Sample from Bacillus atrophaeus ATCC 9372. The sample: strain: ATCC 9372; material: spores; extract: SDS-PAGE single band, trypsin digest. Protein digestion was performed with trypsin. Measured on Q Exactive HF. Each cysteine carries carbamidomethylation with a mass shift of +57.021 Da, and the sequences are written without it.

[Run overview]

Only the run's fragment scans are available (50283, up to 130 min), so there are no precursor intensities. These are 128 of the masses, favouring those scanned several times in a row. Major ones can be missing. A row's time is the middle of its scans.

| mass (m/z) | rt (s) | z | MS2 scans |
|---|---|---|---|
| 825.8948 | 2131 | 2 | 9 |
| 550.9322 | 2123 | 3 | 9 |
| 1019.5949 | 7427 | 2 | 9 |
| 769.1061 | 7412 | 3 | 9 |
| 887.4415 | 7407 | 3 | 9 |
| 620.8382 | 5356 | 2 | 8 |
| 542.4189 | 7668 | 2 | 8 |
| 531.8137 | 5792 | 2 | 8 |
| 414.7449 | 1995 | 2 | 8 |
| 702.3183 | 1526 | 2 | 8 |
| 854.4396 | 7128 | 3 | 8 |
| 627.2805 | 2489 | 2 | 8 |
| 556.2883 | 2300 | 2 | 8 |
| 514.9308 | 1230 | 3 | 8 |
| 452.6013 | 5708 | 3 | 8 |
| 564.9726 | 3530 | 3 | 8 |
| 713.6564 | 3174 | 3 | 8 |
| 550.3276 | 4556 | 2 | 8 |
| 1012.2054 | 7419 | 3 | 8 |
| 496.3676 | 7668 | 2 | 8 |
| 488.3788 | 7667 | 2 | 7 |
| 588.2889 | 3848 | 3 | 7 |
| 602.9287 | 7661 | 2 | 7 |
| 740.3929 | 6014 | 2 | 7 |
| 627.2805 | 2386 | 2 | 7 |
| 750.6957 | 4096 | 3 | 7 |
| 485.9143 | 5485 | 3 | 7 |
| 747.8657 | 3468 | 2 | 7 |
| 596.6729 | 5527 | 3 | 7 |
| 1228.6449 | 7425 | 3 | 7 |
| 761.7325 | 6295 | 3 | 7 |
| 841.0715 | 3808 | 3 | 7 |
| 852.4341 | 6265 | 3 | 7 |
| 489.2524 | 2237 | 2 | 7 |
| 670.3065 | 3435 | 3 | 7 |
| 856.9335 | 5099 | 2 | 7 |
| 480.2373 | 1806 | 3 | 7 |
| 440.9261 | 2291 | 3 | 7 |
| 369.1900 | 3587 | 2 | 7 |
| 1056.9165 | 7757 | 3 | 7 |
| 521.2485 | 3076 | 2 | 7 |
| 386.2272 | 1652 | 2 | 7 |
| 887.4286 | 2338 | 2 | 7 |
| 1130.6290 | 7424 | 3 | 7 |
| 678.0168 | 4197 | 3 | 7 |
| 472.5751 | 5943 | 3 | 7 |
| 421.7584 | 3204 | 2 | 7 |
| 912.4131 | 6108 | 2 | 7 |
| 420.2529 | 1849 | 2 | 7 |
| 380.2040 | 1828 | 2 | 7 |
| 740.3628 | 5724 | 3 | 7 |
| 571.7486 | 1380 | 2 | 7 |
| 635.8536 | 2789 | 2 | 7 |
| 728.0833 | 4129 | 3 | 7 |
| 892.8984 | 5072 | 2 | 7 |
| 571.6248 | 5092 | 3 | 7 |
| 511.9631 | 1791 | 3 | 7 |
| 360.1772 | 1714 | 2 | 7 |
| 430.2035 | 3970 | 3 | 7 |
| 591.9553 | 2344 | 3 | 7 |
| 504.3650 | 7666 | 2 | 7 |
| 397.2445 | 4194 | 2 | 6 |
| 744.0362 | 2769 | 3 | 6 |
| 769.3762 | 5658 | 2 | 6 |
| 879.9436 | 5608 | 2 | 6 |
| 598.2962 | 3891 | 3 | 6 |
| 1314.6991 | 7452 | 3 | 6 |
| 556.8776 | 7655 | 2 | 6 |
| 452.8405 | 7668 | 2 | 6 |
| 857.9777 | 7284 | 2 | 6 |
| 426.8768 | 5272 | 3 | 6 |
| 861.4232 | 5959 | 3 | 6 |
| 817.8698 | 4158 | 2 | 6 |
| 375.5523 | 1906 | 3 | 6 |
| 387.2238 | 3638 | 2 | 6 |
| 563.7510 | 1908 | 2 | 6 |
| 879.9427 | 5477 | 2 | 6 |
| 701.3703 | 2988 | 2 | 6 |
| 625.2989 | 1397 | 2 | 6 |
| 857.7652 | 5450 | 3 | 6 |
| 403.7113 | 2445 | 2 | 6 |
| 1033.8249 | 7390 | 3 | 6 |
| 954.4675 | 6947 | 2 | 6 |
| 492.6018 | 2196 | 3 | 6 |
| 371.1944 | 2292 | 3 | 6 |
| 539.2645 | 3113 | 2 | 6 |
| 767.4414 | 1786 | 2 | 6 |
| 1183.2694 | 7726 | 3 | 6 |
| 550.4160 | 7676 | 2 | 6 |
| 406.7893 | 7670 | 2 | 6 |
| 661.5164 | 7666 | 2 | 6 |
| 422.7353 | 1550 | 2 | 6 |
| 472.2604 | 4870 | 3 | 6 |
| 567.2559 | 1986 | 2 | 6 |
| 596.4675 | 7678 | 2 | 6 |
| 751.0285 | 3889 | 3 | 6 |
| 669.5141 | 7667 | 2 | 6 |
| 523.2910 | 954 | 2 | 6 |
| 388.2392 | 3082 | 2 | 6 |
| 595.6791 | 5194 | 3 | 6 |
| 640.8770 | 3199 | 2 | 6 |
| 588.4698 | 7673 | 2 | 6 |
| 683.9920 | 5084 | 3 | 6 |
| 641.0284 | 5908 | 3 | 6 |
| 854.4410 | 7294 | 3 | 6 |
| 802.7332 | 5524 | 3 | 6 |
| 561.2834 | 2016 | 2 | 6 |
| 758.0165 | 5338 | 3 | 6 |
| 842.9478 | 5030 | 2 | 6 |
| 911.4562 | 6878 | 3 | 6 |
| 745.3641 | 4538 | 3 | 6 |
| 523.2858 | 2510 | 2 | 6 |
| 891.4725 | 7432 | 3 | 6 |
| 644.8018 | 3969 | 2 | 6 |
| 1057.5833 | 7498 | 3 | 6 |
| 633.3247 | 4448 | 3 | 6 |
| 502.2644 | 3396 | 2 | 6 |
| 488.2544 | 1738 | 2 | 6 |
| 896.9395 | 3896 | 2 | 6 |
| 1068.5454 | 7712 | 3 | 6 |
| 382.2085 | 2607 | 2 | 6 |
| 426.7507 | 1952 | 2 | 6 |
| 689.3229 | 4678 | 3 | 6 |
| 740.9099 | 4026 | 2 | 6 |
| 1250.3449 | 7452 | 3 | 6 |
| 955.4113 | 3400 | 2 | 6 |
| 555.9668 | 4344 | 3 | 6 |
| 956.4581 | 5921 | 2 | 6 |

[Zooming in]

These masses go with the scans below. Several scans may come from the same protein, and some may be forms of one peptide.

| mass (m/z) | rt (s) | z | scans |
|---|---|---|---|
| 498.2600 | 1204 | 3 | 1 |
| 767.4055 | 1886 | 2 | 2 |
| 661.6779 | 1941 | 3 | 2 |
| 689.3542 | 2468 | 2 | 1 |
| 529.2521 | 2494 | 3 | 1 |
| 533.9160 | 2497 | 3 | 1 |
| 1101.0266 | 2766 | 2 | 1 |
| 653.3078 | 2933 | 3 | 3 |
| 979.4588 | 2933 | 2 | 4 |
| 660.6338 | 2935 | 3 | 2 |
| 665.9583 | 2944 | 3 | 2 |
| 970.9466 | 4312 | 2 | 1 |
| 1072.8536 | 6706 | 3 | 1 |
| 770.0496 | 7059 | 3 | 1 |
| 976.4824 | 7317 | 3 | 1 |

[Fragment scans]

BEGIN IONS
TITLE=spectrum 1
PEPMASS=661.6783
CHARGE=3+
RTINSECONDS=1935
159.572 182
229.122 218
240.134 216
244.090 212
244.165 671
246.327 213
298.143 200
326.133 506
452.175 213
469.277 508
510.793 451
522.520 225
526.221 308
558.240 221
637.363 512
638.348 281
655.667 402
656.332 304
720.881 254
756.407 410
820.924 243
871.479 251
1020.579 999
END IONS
What it could be:
#1 QDVEAYEKPSAKPAPQPK 0.90
Protein: Dihydrolipoyllysine-residue succinyltransferase component of 2-oxoglutarate dehydrogenase complex (BATR1942_08350, A0ABM5LXY8)
Peak labels: 244.090 [b2] | 244.165 [y2] | 326.133 [b3-NH3] | 469.277 [y4] | 510.793 [y10^2+] | 526.221 [b5-NH3] | 637.363 [y6] | 655.667 [prec-H2O^3+] | 720.881 [y13^2+] | 756.407 [y14^2+] | 820.924 [y15^2+] | 1020.579 [y10]

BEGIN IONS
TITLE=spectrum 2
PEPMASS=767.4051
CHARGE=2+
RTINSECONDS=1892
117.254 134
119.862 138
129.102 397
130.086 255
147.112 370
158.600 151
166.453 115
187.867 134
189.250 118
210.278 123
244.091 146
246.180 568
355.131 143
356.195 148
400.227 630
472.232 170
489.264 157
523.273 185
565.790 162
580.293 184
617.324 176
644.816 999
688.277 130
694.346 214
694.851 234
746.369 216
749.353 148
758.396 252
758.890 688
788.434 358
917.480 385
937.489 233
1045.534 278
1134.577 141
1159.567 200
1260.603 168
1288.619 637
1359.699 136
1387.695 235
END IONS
What it could be:
#1 RKDQFLEQNEVK 0.99
Protein: Dihydrolipoyllysine-residue succinyltransferase component of 2-oxoglutarate dehydrogenase complex (BATR1942_08350, A0ABM5LXY8)
Peak labels: 129.102 [y1-H2O] | 130.086 [y1-NH3] | 147.112 [y1] | 244.091 [DQ internal] | 246.180 [y2] | 400.227 [b3] | 472.232 [y4-NH3] | 489.264 [y4] | 523.273 [b8^2+] | 580.293 [b9^2+] | 617.324 [y5] | 644.816 [b10^2+] | 694.346 [b11^2+] | 694.851 [b11^2+ iso1] | 746.369 [y6] | 758.396 [prec-H2O^2+] | 758.890 [prec-NH3^2+] | 788.434 [b6] | 917.480 [b7] | 1045.534 [b8] | 1134.577 [y9] | 1159.567 [b9] | 1288.619 [b10] | 1359.699 [y11-H2O] | 1387.695 [b11]

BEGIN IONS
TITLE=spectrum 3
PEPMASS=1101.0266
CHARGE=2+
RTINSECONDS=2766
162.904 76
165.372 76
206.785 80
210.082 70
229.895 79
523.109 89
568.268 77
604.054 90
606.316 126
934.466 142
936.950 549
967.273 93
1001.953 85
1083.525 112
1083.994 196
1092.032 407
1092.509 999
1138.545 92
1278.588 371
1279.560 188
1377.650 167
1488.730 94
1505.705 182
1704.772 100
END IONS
What it could be:
#1 QAEPAAQQVSQEAQEESKSR 0.90
Protein: Dihydrolipoyllysine-residue succinyltransferase component of 2-oxoglutarate dehydrogenase complex (BATR1942_08350, A0ABM5LXY8)
Peak labels: 568.268 [b6] | 606.316 [y5] | 934.466 [y8] | 936.950 [y17^2+] | 1092.509 [prec-NH3^2+] | 1138.545 [b11] | 1278.588 [y11] | 1377.650 [y12] | 1505.705 [y13]

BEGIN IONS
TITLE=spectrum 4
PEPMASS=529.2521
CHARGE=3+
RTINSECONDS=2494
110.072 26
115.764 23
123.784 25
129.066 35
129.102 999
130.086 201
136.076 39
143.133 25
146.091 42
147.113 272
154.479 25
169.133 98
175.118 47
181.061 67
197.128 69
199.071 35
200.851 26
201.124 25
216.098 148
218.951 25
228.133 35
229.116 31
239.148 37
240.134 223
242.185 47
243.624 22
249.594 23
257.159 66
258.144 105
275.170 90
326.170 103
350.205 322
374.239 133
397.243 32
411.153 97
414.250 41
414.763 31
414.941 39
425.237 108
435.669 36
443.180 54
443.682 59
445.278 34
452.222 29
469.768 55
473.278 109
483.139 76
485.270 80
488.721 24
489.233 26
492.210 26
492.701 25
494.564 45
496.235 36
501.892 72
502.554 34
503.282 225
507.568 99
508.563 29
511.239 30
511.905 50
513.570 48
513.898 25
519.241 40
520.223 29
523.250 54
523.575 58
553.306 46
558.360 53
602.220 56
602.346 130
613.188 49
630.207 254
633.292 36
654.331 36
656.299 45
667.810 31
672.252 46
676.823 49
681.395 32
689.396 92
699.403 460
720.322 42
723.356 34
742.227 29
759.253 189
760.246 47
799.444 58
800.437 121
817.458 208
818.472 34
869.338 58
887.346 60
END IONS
What it could be:
#1 SQQDFEKPVEVQK and an aluminium ion in place of three protons (+23.958 Da), position not fixed by the fragments 0.90
Protein: Dihydrolipoyllysine-residue succinyltransferase component of 2-oxoglutarate dehydrogenase complex (BATR1942_08350, A0ABM5LXY8)
Peak labels: 129.102 [y1-H2O] | 130.086 [y1-NH3] | 147.113 [y1] | 169.133 [PV-CO internal] | 197.128 [PV internal] | 199.071 [b2-NH3] | 201.124 [VE-CO internal] | 216.098 [b2] | 228.133 [VQ internal] | 229.116 [VE internal] | 257.159 [y2-H2O] | 258.144 [y2-NH3] | 275.170 [y2] | 326.170 [PVE internal] | 350.205 [y6^2+] | 374.239 [y3] | 414.250 [y7^2+] | 425.237 [PVEV internal] | 435.669 [b7-NH3^2+] | 469.768 [y8-H2O^2+] | 483.139 [b4] | 485.270 [y4-H2O] | 492.701 [b8^2+] | 503.282 [y4] | 523.250 [prec-H2O^3+] | 523.575 [prec-NH3^3+] | 602.346 [y5] | 613.188 [b5-NH3] | 630.207 [b5] | 656.299 [b11^2+] | 676.823 [y11-H2O^2+] | 681.395 [y6-H2O] | 699.403 [y6] | 720.322 [b12^2+] | 742.227 [b6-NH3] | 759.253 [b6] | 869.338 [b7-H2O] | 887.346 [b7]

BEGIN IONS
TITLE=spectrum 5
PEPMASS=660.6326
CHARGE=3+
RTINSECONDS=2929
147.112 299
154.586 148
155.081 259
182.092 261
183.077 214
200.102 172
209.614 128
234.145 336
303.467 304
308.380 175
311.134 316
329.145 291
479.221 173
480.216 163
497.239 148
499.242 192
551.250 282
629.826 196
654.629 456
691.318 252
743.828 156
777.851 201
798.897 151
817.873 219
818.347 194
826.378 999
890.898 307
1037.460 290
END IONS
What it could be:
#1 QAEPAAQQVSQEAQEESK with a sodium ion in place of a proton (+21.982 Da); the site is not settled 0.40
Protein: Dihydrolipoyllysine-residue succinyltransferase component of 2-oxoglutarate dehydrogenase complex (BATR1942_08350, A0ABM5LXY8), if the peptide is right
Peak labels: 147.112 [y1] | 182.092 [b2-H2O] | 183.077 [b2-NH3] | 200.102 [b2] | 234.145 [y2] | 311.134 [b3-H2O] | 329.145 [b3] | 479.221 [b5-H2O] | 497.239 [b5] | 551.250 [b6-NH3] | 654.629 [prec-H2O^3+] | 691.318 [y6] | 777.851 [y14^2+] | 817.873 [y15-NH3^2+] | 826.378 [y15^2+] | 890.898 [y16^2+]

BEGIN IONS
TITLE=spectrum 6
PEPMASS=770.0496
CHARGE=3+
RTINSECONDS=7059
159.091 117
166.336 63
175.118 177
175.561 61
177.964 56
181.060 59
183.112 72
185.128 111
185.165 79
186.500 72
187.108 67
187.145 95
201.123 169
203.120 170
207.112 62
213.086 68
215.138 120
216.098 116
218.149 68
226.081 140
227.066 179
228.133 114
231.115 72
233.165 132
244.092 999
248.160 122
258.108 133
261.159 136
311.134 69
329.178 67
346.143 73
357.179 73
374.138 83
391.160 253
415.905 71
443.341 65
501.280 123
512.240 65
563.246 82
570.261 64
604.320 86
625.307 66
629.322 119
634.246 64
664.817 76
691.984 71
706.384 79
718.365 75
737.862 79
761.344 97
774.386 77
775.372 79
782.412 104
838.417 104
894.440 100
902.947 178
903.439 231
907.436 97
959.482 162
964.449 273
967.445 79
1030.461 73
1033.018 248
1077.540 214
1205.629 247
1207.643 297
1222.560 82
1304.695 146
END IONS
What it could be:
#1 DQFLEQNEVKLGFMSFFTK 0.99
Protein: Dihydrolipoyllysine-residue succinyltransferase component of 2-oxoglutarate dehydrogenase complex (BATR1942_08350, A0ABM5LXY8)
Peak labels: 216.098 [a2] | 226.081 [b2-H2O] | 227.066 [b2-NH3] | 233.165 [FL-CO internal] | 244.092 [b2] | 248.160 [y2] | 258.108 [EQ internal] | 261.159 [FL internal] | 374.138 [b3-NH3] | 391.160 [b3] | 629.322 [y5] | 761.344 [b6] | 774.386 [y13^2+] | 838.417 [y14^2+] | 894.440 [y15-NH3^2+] | 902.947 [y15^2+] | 907.436 [y7] | 959.482 [y16^2+] | 964.449 [y8] | 1033.018 [y17^2+] | 1077.540 [y9] | 1205.629 [y10] | 1304.695 [y11]

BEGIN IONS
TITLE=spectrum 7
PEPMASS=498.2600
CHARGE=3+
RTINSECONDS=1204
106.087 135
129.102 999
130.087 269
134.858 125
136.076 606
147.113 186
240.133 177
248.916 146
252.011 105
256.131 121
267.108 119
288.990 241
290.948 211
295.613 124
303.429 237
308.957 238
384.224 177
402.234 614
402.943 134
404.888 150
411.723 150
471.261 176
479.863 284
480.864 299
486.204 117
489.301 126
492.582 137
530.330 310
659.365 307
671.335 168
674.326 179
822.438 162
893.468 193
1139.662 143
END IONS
What it could be:
#1 KQDVEAYEKPSAK 0.99
Protein: Dihydrolipoyllysine-residue succinyltransferase component of 2-oxoglutarate dehydrogenase complex (BATR1942_08350, A0ABM5LXY8)
Peak labels: 129.102 [y1-H2O] | 130.087 [y1-NH3] | 136.076 [imm(Y)] | 147.113 [y1] | 240.133 [b2-NH3] | 256.131 [PSA internal] | 384.224 [y4-H2O] | 402.234 [y4] | 411.723 [y7^2+] | 471.261 [b4] | 492.582 [prec-NH3^3+] | 530.330 [y5] | 659.365 [y6] | 671.335 [b6] | 674.326 [y12-NH3^2+] | 822.438 [y7] | 893.468 [y8]

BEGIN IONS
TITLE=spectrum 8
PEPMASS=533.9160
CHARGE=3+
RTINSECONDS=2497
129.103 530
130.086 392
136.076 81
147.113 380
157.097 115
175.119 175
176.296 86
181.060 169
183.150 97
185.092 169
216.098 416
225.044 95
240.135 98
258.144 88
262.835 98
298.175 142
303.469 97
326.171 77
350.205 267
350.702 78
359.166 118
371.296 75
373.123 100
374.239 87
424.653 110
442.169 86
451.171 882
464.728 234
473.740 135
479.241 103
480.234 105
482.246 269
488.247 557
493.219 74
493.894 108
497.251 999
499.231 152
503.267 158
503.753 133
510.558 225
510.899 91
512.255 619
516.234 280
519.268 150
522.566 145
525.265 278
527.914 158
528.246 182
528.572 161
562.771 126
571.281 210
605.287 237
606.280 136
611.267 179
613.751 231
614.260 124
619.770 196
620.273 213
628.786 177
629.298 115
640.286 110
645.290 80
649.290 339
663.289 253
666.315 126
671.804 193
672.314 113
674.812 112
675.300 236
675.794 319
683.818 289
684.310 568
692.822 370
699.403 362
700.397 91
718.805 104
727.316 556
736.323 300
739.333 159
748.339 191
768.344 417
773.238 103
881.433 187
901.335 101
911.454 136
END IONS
Relative to scan 4, this peptide measures about 13.99 Da heavier. Recurring here: that scan's b2, y1, y3, y6 and y6^2+. Shifted by that mass, divided by the ion's charge: scan 4's b6 to 773.238, b7 to 901.335, b11^2+ to 663.289, b12^2+ to 727.316.
What it could be:
#1 SQQDFEKPVEVQK + a calcium ion in place of two protons (+37.947 Da) (site open) 0.90
Protein: Dihydrolipoyllysine-residue succinyltransferase component of 2-oxoglutarate dehydrogenase complex (BATR1942_08350, A0ABM5LXY8)
Peak labels: 129.103 [y1-H2O] | 130.086 [y1-NH3] | 147.113 [y1] | 216.098 [b2] | 258.144 [y2-NH3] | 326.171 [PVE internal] | 350.205 [y6^2+] | 374.239 [y3] | 442.169 [b7-H2O^2+] | 451.171 [b7^2+] | 527.914 [prec-H2O^3+] | 528.246 [prec-H2O^3+ iso1] | 562.771 [y9-NH3^2+] | 571.281 [y9^2+] | 613.751 [b10^2+] | 663.289 [b11^2+] | 683.818 [y11-H2O^2+] | 684.310 [y11-NH3^2+] | 692.822 [y11^2+] | 699.403 [y6] | 718.805 [b12-NH3^2+] | 727.316 [b12^2+] | 748.339 [y12-NH3^2+] | 773.238 [b6] | 901.335 [b7]

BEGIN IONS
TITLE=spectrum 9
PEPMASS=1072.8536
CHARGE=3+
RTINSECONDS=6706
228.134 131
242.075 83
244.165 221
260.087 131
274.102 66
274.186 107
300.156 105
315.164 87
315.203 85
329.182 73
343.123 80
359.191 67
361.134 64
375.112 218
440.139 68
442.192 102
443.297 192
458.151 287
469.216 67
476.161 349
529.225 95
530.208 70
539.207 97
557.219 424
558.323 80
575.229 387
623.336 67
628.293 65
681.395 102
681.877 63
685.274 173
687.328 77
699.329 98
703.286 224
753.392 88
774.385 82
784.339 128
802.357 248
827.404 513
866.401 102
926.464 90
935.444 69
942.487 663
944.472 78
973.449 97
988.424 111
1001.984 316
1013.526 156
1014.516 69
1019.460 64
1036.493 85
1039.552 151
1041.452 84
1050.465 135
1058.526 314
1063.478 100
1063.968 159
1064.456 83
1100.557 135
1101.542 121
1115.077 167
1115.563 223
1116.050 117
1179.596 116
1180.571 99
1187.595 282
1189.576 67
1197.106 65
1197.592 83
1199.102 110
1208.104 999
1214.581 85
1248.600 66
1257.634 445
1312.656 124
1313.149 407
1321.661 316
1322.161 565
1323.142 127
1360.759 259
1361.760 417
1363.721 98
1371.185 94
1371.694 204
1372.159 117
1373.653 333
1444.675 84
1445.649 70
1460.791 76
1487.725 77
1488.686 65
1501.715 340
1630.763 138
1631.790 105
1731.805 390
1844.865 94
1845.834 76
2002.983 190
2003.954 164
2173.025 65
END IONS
What it could be:
#1 DSGDTVQVGEIIGTITEGAGESSAPASEDKAPK 0.99
Protein: Dihydrolipoyllysine-residue succinyltransferase component of 2-oxoglutarate dehydrogenase complex (BATR1942_08350, A0ABM5LXY8)
Peak labels: 228.134 [VQ internal] | 242.075 [b3-H2O] | 244.165 [y2] | 260.087 [b3] | 274.102 [GDT internal] | 300.156 [GEI internal] | 315.164 [DKA internal] | 315.203 [y3] | 329.182 [TVQ internal] | 361.134 [SGDT internal] | 375.112 [b4] | 443.297 [y4] | 458.151 [b5-H2O] | 476.161 [b5] | 557.219 [b6-H2O] | 558.323 [y5] | 575.229 [b6] | 628.293 [PASEDK internal] | 685.274 [b7-H2O] | 687.328 [y14^2+] | 703.286 [b7] | 774.385 [y7] | 784.339 [b8-H2O] | 802.357 [b8] | 866.401 [y18^2+] | 942.487 [y9] | 988.424 [b10] | 1001.984 [y21^2+] | 1013.526 [y10] | 1058.526 [y22^2+] | 1100.557 [y11] | 1115.077 [y23^2+] | 1179.596 [y24^2+] | 1187.595 [y12] | 1199.102 [y25-H2O^2+] | 1208.104 [y25^2+] | 1214.581 [b12] | 1257.634 [y26^2+] | 1312.656 [y27-H2O^2+] | 1313.149 [y27-NH3^2+] | 1321.661 [y27^2+] | 1322.161 [y27^2+ iso1] | 1371.185 [y28^2+] | 1371.694 [y28^2+ iso1] | 1373.653 [y14] | 1444.675 [y15] | 1501.715 [y16] | 1630.763 [y17] | 1731.805 [y18] | 1844.865 [y19] | 2002.983 [y21]

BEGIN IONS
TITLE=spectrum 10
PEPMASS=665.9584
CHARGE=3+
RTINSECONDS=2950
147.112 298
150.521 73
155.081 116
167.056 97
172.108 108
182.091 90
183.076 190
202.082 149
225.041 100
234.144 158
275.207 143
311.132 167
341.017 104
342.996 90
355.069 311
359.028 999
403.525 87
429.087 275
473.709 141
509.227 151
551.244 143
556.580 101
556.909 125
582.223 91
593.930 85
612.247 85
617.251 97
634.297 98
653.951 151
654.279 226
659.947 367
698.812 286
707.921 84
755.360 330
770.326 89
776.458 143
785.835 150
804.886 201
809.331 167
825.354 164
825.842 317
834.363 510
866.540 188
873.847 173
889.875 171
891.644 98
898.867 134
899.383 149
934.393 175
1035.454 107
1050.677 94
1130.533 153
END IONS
What it could be:
#1 QAEPAAQQVSQEAQEESK with a calcium ion in place of two protons (+37.947 Da) (unlocalised) 0.40
Protein: Dihydrolipoyllysine-residue succinyltransferase component of 2-oxoglutarate dehydrogenase complex (BATR1942_08350, A0ABM5LXY8), if the peptide is right
Peak labels: 147.112 [y1] | 172.108 [a2] | 182.091 [b2-H2O] | 183.076 [b2-NH3] | 234.144 [y2] | 311.132 [b3-H2O] | 551.244 [b6-NH3] | 659.947 [prec-H2O^3+] | 785.835 [y14^2+] | 825.354 [y15-H2O^2+] | 825.842 [y15-NH3^2+] | 834.363 [y15^2+] | 889.875 [y16-H2O^2+] | 898.867 [y16^2+] | 934.393 [y17^2+]

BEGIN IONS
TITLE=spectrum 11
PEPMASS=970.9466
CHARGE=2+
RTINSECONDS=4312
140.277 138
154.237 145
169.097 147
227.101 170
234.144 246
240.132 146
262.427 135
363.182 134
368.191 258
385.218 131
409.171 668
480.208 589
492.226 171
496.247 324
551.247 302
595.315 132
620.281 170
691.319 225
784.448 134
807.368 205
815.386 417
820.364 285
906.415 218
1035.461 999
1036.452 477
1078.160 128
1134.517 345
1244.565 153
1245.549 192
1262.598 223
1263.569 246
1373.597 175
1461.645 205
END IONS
What it could be:
#1 (pyro)-QAEPAAQQVSQEAQEESK 0.99
Protein: Dihydrolipoyllysine-residue succinyltransferase component of 2-oxoglutarate dehydrogenase complex (BATR1942_08350, A0ABM5LXY8)
Peak labels: 169.097 [PA internal] | 227.101 [EP internal] | 234.144 [y2] | 240.132 [PAA internal] | 363.182 [y3] | 368.191 [PAAQ internal] | 409.171 [b4] | 480.208 [b5] | 492.226 [y4] | 496.247 [PAAQQ internal] | 551.247 [b6] | 595.315 [PAAQQV internal] | 620.281 [y5] | 691.319 [y6] | 807.368 [b8] | 815.386 [y15^2+] | 820.364 [y7] | 906.415 [b9] | 1035.461 [y9] | 1134.517 [y10] | 1244.565 [y11-H2O] | 1245.549 [y11-NH3] | 1262.598 [y11] | 1373.597 [y12-NH3]

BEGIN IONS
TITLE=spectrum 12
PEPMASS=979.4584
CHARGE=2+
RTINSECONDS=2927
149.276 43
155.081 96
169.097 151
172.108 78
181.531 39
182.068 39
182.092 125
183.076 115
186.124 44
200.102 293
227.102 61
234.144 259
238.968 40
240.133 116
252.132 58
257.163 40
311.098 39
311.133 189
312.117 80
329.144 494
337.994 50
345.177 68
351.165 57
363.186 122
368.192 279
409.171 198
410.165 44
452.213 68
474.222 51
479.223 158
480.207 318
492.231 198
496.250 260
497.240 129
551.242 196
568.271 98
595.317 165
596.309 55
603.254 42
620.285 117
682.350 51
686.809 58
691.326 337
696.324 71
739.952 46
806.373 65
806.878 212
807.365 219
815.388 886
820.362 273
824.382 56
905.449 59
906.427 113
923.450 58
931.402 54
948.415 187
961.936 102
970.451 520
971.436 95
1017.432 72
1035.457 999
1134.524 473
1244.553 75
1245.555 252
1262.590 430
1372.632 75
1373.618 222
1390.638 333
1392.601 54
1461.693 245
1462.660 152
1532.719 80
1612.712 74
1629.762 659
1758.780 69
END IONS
Against scan 11, the neutral mass is about 17.02 Da heavier. Recurring here: that scan's y4, y5, y6, y7, y9, y10, y11 and y15^2+. Moved by the same mass: scan 11's b5 to 497.240, b6 to 568.271, b8 to 824.382, b9 to 923.450.
What it could be:
#1 QAEPAAQQVSQEAQEESK 0.99
Protein: Dihydrolipoyllysine-residue succinyltransferase component of 2-oxoglutarate dehydrogenase complex (BATR1942_08350, A0ABM5LXY8)
Peak labels: 169.097 [PA internal] | 172.108 [a2] | 182.092 [b2-H2O] | 183.076 [b2-NH3] | 200.102 [b2] | 227.102 [EP internal] | 234.144 [y2] | 240.133 [PAA internal] | 311.133 [b3-H2O] | 312.117 [b3-NH3] | 329.144 [b3] | 345.177 [y3-H2O] | 363.186 [y3] | 368.192 [PAAQ internal] | 409.171 [b4-NH3] | 474.222 [y4-H2O] | 479.223 [b5-H2O] | 480.207 [b5-NH3] | 492.231 [y4] | 496.250 [PAAQQ internal] | 497.240 [b5] | 551.242 [b6-NH3] | 568.271 [b6] | 595.317 [PAAQQV internal] | 603.254 [y5-NH3] | 620.285 [y5] | 686.809 [y12-H2O^2+] | 691.326 [y6] | 696.324 [b7] | 806.373 [b8-H2O] | 806.878 [y15-NH3^2+] | 807.365 [b8-NH3] | 815.388 [y15^2+] | 820.362 [y7] | 824.382 [b8] | 905.449 [b9-H2O] | 906.427 [b9-NH3] | 923.450 [b9] | 931.402 [y8-NH3] | 948.415 [y8] | 970.451 [prec-H2O^2+] | 1017.432 [y9-H2O] | 1035.457 [y9] | 1134.524 [y10] | 1244.553 [y11-H2O] | 1245.555 [y11-NH3] | 1262.590 [y11] | 1372.632 [y12-H2O] | 1373.618 [y12-NH3] | 1390.638 [y12] | 1461.693 [y13] | 1532.719 [y14] | 1629.762 [y15] | 1758.780 [y16]

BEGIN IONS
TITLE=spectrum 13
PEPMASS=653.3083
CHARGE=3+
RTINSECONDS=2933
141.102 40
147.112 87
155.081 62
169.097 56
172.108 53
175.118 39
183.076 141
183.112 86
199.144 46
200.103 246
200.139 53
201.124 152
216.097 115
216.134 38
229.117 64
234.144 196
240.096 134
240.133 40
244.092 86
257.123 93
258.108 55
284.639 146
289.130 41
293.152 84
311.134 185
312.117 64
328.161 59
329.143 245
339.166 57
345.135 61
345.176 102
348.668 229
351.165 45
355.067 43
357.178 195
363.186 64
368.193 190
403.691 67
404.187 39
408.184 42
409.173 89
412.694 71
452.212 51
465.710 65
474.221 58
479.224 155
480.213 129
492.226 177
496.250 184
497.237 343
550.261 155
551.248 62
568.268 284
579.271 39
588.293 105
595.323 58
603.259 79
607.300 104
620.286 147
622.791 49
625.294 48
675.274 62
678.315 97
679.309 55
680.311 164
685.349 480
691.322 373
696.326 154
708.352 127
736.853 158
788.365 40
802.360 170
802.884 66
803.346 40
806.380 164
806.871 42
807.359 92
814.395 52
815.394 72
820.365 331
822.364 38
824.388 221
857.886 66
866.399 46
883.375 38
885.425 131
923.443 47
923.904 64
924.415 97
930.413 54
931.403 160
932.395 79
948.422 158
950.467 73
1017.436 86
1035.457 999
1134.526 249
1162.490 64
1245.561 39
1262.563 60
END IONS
The same neutral mass as scan 12, at another charge and at about the same time. Shared peaks include scan 12's y5, y6, y7, y8, y9, y10, y11 and y15^2+.
What it could be:
#1 QAEPAAQQVSQEAQEESK 0.99
Protein: Dihydrolipoyllysine-residue succinyltransferase component of 2-oxoglutarate dehydrogenase complex (BATR1942_08350, A0ABM5LXY8)
Peak labels: 141.102 [PA-CO internal] | 147.112 [y1] | 169.097 [PA internal] | 172.108 [a2] | 183.076 [b2-NH3] | 200.103 [b2] | 216.097 [SQ internal] | 216.134 [y2-H2O] | 234.144 [y2] | 240.096 [QE-H2O internal] | 240.133 [PAA internal] | 257.123 [QQ internal] | 258.108 [QE internal] | 311.134 [b3-H2O] | 312.117 [b3-NH3] | 328.161 [AQQ internal] | 329.143 [b3] | 345.176 [y3-H2O] | 363.186 [y3] | 368.193 [PAAQ internal] | 408.184 [b4-H2O] | 409.173 [b4-NH3] | 465.710 [y8-H2O^2+] | 474.221 [y4-H2O] | 479.224 [b5-H2O] | 480.213 [b5-NH3] | 492.226 [y4] | 496.250 [PAAQQ internal] | 497.237 [b5] | 550.261 [b6-H2O] | 551.248 [b6-NH3] | 568.268 [b6] | 603.259 [y5-NH3] | 620.286 [y5] | 622.791 [y11-H2O^2+] | 678.315 [b7-H2O] | 679.309 [b7-NH3] | 691.322 [y6] | 696.326 [b7] | 802.360 [y7-H2O] | 803.346 [y7-NH3] | 806.380 [b8-H2O] | 806.871 [y15-NH3^2+] | 807.359 [b8-NH3] | 815.394 [y15^2+] | 820.365 [y7] | 824.388 [b8] | 923.443 [b9] | 930.413 [y8-H2O] | 931.403 [y8-NH3] | 948.422 [y8] | 1017.436 [y9-H2O] | 1035.457 [y9] | 1134.526 [y10] | 1245.561 [y11-NH3] | 1262.563 [y11]

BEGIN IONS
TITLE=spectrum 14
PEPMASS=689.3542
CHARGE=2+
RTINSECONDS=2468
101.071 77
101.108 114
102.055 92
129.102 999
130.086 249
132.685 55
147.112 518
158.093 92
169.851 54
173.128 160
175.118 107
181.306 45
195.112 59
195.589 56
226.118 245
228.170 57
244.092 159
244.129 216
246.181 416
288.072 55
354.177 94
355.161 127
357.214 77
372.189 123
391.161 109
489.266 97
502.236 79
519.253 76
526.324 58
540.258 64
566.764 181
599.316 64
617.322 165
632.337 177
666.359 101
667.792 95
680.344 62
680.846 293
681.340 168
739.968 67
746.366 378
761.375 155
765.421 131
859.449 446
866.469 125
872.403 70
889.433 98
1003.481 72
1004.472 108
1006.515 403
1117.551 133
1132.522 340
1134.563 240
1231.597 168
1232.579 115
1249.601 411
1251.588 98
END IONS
Relative to scan 2, this peptide measures about 156.10 Da lighter. The peaks in common include that scan's y1, y2, y4, y5, y6 and y9. Moved by the same mass: scan 2's b3 to 244.129 (b2 here), b6 to 632.337 (b5 here), b7 to 761.375 (b6 here), b8 to 889.433 (b7 here), b9 to 1003.481 (b8 here).
What it could be:
#1 KDQFLEQNEVK 0.99
Protein: Dihydrolipoyllysine-residue succinyltransferase component of 2-oxoglutarate dehydrogenase complex (BATR1942_08350, A0ABM5LXY8)
Peak labels: 101.071 [imm(Q)] | 101.108 [a1] | 102.055 [imm(E)] | 129.102 [y1-H2O] | 130.086 [y1-NH3] | 147.112 [y1] | 226.118 [b2-H2O] | 228.170 [y2-H2O] | 244.092 [DQ internal] | 244.129 [b2] | 246.181 [y2] | 354.177 [b3-H2O] | 355.161 [b3-NH3] | 357.214 [y3-H2O] | 372.189 [b3] | 391.161 [DQF internal] | 489.266 [y4] | 502.236 [b8^2+] | 519.253 [b4] | 566.764 [b9^2+] | 599.316 [y5-H2O] | 617.322 [y5] | 632.337 [b5] | 680.344 [prec-H2O^2+] | 680.846 [prec-NH3^2+] | 746.366 [y6] | 761.375 [b6] | 859.449 [y7] | 872.403 [b7-NH3] | 889.433 [b7] | 1003.481 [b8] | 1006.515 [y8] | 1117.551 [y9-NH3] | 1132.522 [b9] | 1134.563 [y9] | 1231.597 [b10] | 1232.579 [y10-NH3] | 1249.601 [y10]

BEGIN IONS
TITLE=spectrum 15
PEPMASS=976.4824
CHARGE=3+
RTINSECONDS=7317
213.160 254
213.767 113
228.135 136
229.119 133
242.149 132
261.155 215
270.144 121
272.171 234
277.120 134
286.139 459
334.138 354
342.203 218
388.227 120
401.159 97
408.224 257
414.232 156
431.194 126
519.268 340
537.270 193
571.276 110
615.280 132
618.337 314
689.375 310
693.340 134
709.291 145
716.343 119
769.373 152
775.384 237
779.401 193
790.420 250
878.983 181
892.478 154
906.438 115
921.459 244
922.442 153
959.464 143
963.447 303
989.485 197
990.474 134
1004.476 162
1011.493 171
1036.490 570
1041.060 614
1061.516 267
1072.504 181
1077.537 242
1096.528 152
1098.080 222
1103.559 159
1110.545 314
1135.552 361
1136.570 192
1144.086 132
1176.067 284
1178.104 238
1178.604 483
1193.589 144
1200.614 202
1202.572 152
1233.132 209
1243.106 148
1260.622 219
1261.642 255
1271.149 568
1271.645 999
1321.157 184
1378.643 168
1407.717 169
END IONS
What it could be:
#1 LVEVQQTSAMLTTFNEVDMTAVMNVR 0.90
Protein: Dihydrolipoyllysine-residue succinyltransferase component of 2-oxoglutarate dehydrogenase complex (BATR1942_08350, A0ABM5LXY8)
Peak labels: 213.160 [b2] | 342.203 [b3] | 388.227 [y3] | 519.268 [y4] | 618.337 [y5] | 689.375 [y6] | 790.420 [y7] | 921.459 [y8] | 1036.490 [y9] | 1135.552 [y10] | 1200.614 [b11] | 1378.643 [y12]

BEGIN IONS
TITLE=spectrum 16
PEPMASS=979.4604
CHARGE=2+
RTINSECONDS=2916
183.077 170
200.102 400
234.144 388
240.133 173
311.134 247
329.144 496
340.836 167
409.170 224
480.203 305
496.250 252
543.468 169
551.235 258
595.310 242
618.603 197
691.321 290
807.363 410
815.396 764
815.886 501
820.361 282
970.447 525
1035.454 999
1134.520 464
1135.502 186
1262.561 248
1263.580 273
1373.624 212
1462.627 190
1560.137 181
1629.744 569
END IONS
The same neutral mass as scan 13, in a different charge state and at about the same time. Shared peaks include scan 13's b3, y2, y6, y7, y9, y10, y11 and y15^2+.
What it could be:
#1 QAEPAAQQVSQEAQEESK 0.90
Protein: Dihydrolipoyllysine-residue succinyltransferase component of 2-oxoglutarate dehydrogenase complex (BATR1942_08350, A0ABM5LXY8)
Peak labels: 183.077 [b2-NH3] | 200.102 [b2] | 234.144 [y2] | 240.133 [PAA internal] | 311.134 [b3-H2O] | 329.144 [b3] | 409.170 [b4-NH3] | 480.203 [b5-NH3] | 496.250 [PAAQQ internal] | 551.235 [b6-NH3] | 691.321 [y6] | 807.363 [b8-NH3] | 815.396 [y15^2+] | 820.361 [y7] | 970.447 [prec-H2O^2+] | 1035.454 [y9] | 1134.520 [y10] | 1262.561 [y11] | 1373.624 [y12-NH3] | 1629.744 [y15]

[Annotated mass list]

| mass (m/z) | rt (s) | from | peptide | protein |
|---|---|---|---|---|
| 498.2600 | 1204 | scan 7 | KQDVEAYEKPSAK | Dihydrolipoyllysine-residue succinyltransferase component of 2-oxoglutarate dehydrogenase complex (A0ABM5LXY8) |
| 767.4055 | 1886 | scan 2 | RKDQFLEQNEVK | Dihydrolipoyllysine-residue succinyltransferase component of 2-oxoglutarate dehydrogenase complex (A0ABM5LXY8) |
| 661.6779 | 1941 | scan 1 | QDVEAYEKPSAKPAPQPK | Dihydrolipoyllysine-residue succinyltransferase component of 2-oxoglutarate dehydrogenase complex (A0ABM5LXY8) |
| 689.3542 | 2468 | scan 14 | KDQFLEQNEVK | Dihydrolipoyllysine-residue succinyltransferase component of 2-oxoglutarate dehydrogenase complex (A0ABM5LXY8) |
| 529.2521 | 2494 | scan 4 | SQQDFEKPVEVQK + an aluminium ion in place of three protons (+23.958 Da) (site open) | Dihydrolipoyllysine-residue succinyltransferase component of 2-oxoglutarate dehydrogenase complex (A0ABM5LXY8) |
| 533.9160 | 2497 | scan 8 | SQQDFEKPVEVQK + a calcium ion in place of two protons (+37.947 Da) (site open) | Dihydrolipoyllysine-residue succinyltransferase component of 2-oxoglutarate dehydrogenase complex (A0ABM5LXY8) |
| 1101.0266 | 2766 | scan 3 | QAEPAAQQVSQEAQEESKSR | Dihydrolipoyllysine-residue succinyltransferase component of 2-oxoglutarate dehydrogenase complex (A0ABM5LXY8) |
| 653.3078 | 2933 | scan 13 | QAEPAAQQVSQEAQEESK | Dihydrolipoyllysine-residue succinyltransferase component of 2-oxoglutarate dehydrogenase complex (A0ABM5LXY8) |
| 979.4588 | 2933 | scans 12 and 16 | QAEPAAQQVSQEAQEESK | Dihydrolipoyllysine-residue succinyltransferase component of 2-oxoglutarate dehydrogenase complex (A0ABM5LXY8) |
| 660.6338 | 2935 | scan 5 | QAEPAAQQVSQEAQEESK with a sodium ion in place of a proton (+21.982 Da) (unlocalised) (only a guess) | Dihydrolipoyllysine-residue succinyltransferase component of 2-oxoglutarate dehydrogenase complex (A0ABM5LXY8), if the peptide is right |
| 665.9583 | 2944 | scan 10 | QAEPAAQQVSQEAQEESK and a calcium ion in place of two protons (+37.947 Da), position not fixed by the fragments (only a guess) | Dihydrolipoyllysine-residue succinyltransferase component of 2-oxoglutarate dehydrogenase complex (A0ABM5LXY8), if the peptide is right |
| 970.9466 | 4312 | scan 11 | (pyro)-QAEPAAQQVSQEAQEESK | Dihydrolipoyllysine-residue succinyltransferase component of 2-oxoglutarate dehydrogenase complex (A0ABM5LXY8) |
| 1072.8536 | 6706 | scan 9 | DSGDTVQVGEIIGTITEGAGESSAPASEDKAPK | Dihydrolipoyllysine-residue succinyltransferase component of 2-oxoglutarate dehydrogenase complex (A0ABM5LXY8) |
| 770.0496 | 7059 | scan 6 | DQFLEQNEVKLGFMSFFTK | Dihydrolipoyllysine-residue succinyltransferase component of 2-oxoglutarate dehydrogenase complex (A0ABM5LXY8) |
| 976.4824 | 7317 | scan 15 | LVEVQQTSAMLTTFNEVDMTAVMNVR | Dihydrolipoyllysine-residue succinyltransferase component of 2-oxoglutarate dehydrogenase complex (A0ABM5LXY8) |

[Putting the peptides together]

- Scans 1, 2, 3, 4, 6, 7, 8, 9, 11, 12, 13, 14, 15 and 16: 10 peptides of Dihydrolipoyllysine-residue succinyltransferase component of 2-oxoglutarate dehydrogenase complex (BATR1942_08350, A0ABM5LXY8). These scans cover residues 61-93, 102-121, 153-171, 179-191, 203-228 and 231-251 of its 417 residues. Scans 5 and 10 may belong here too.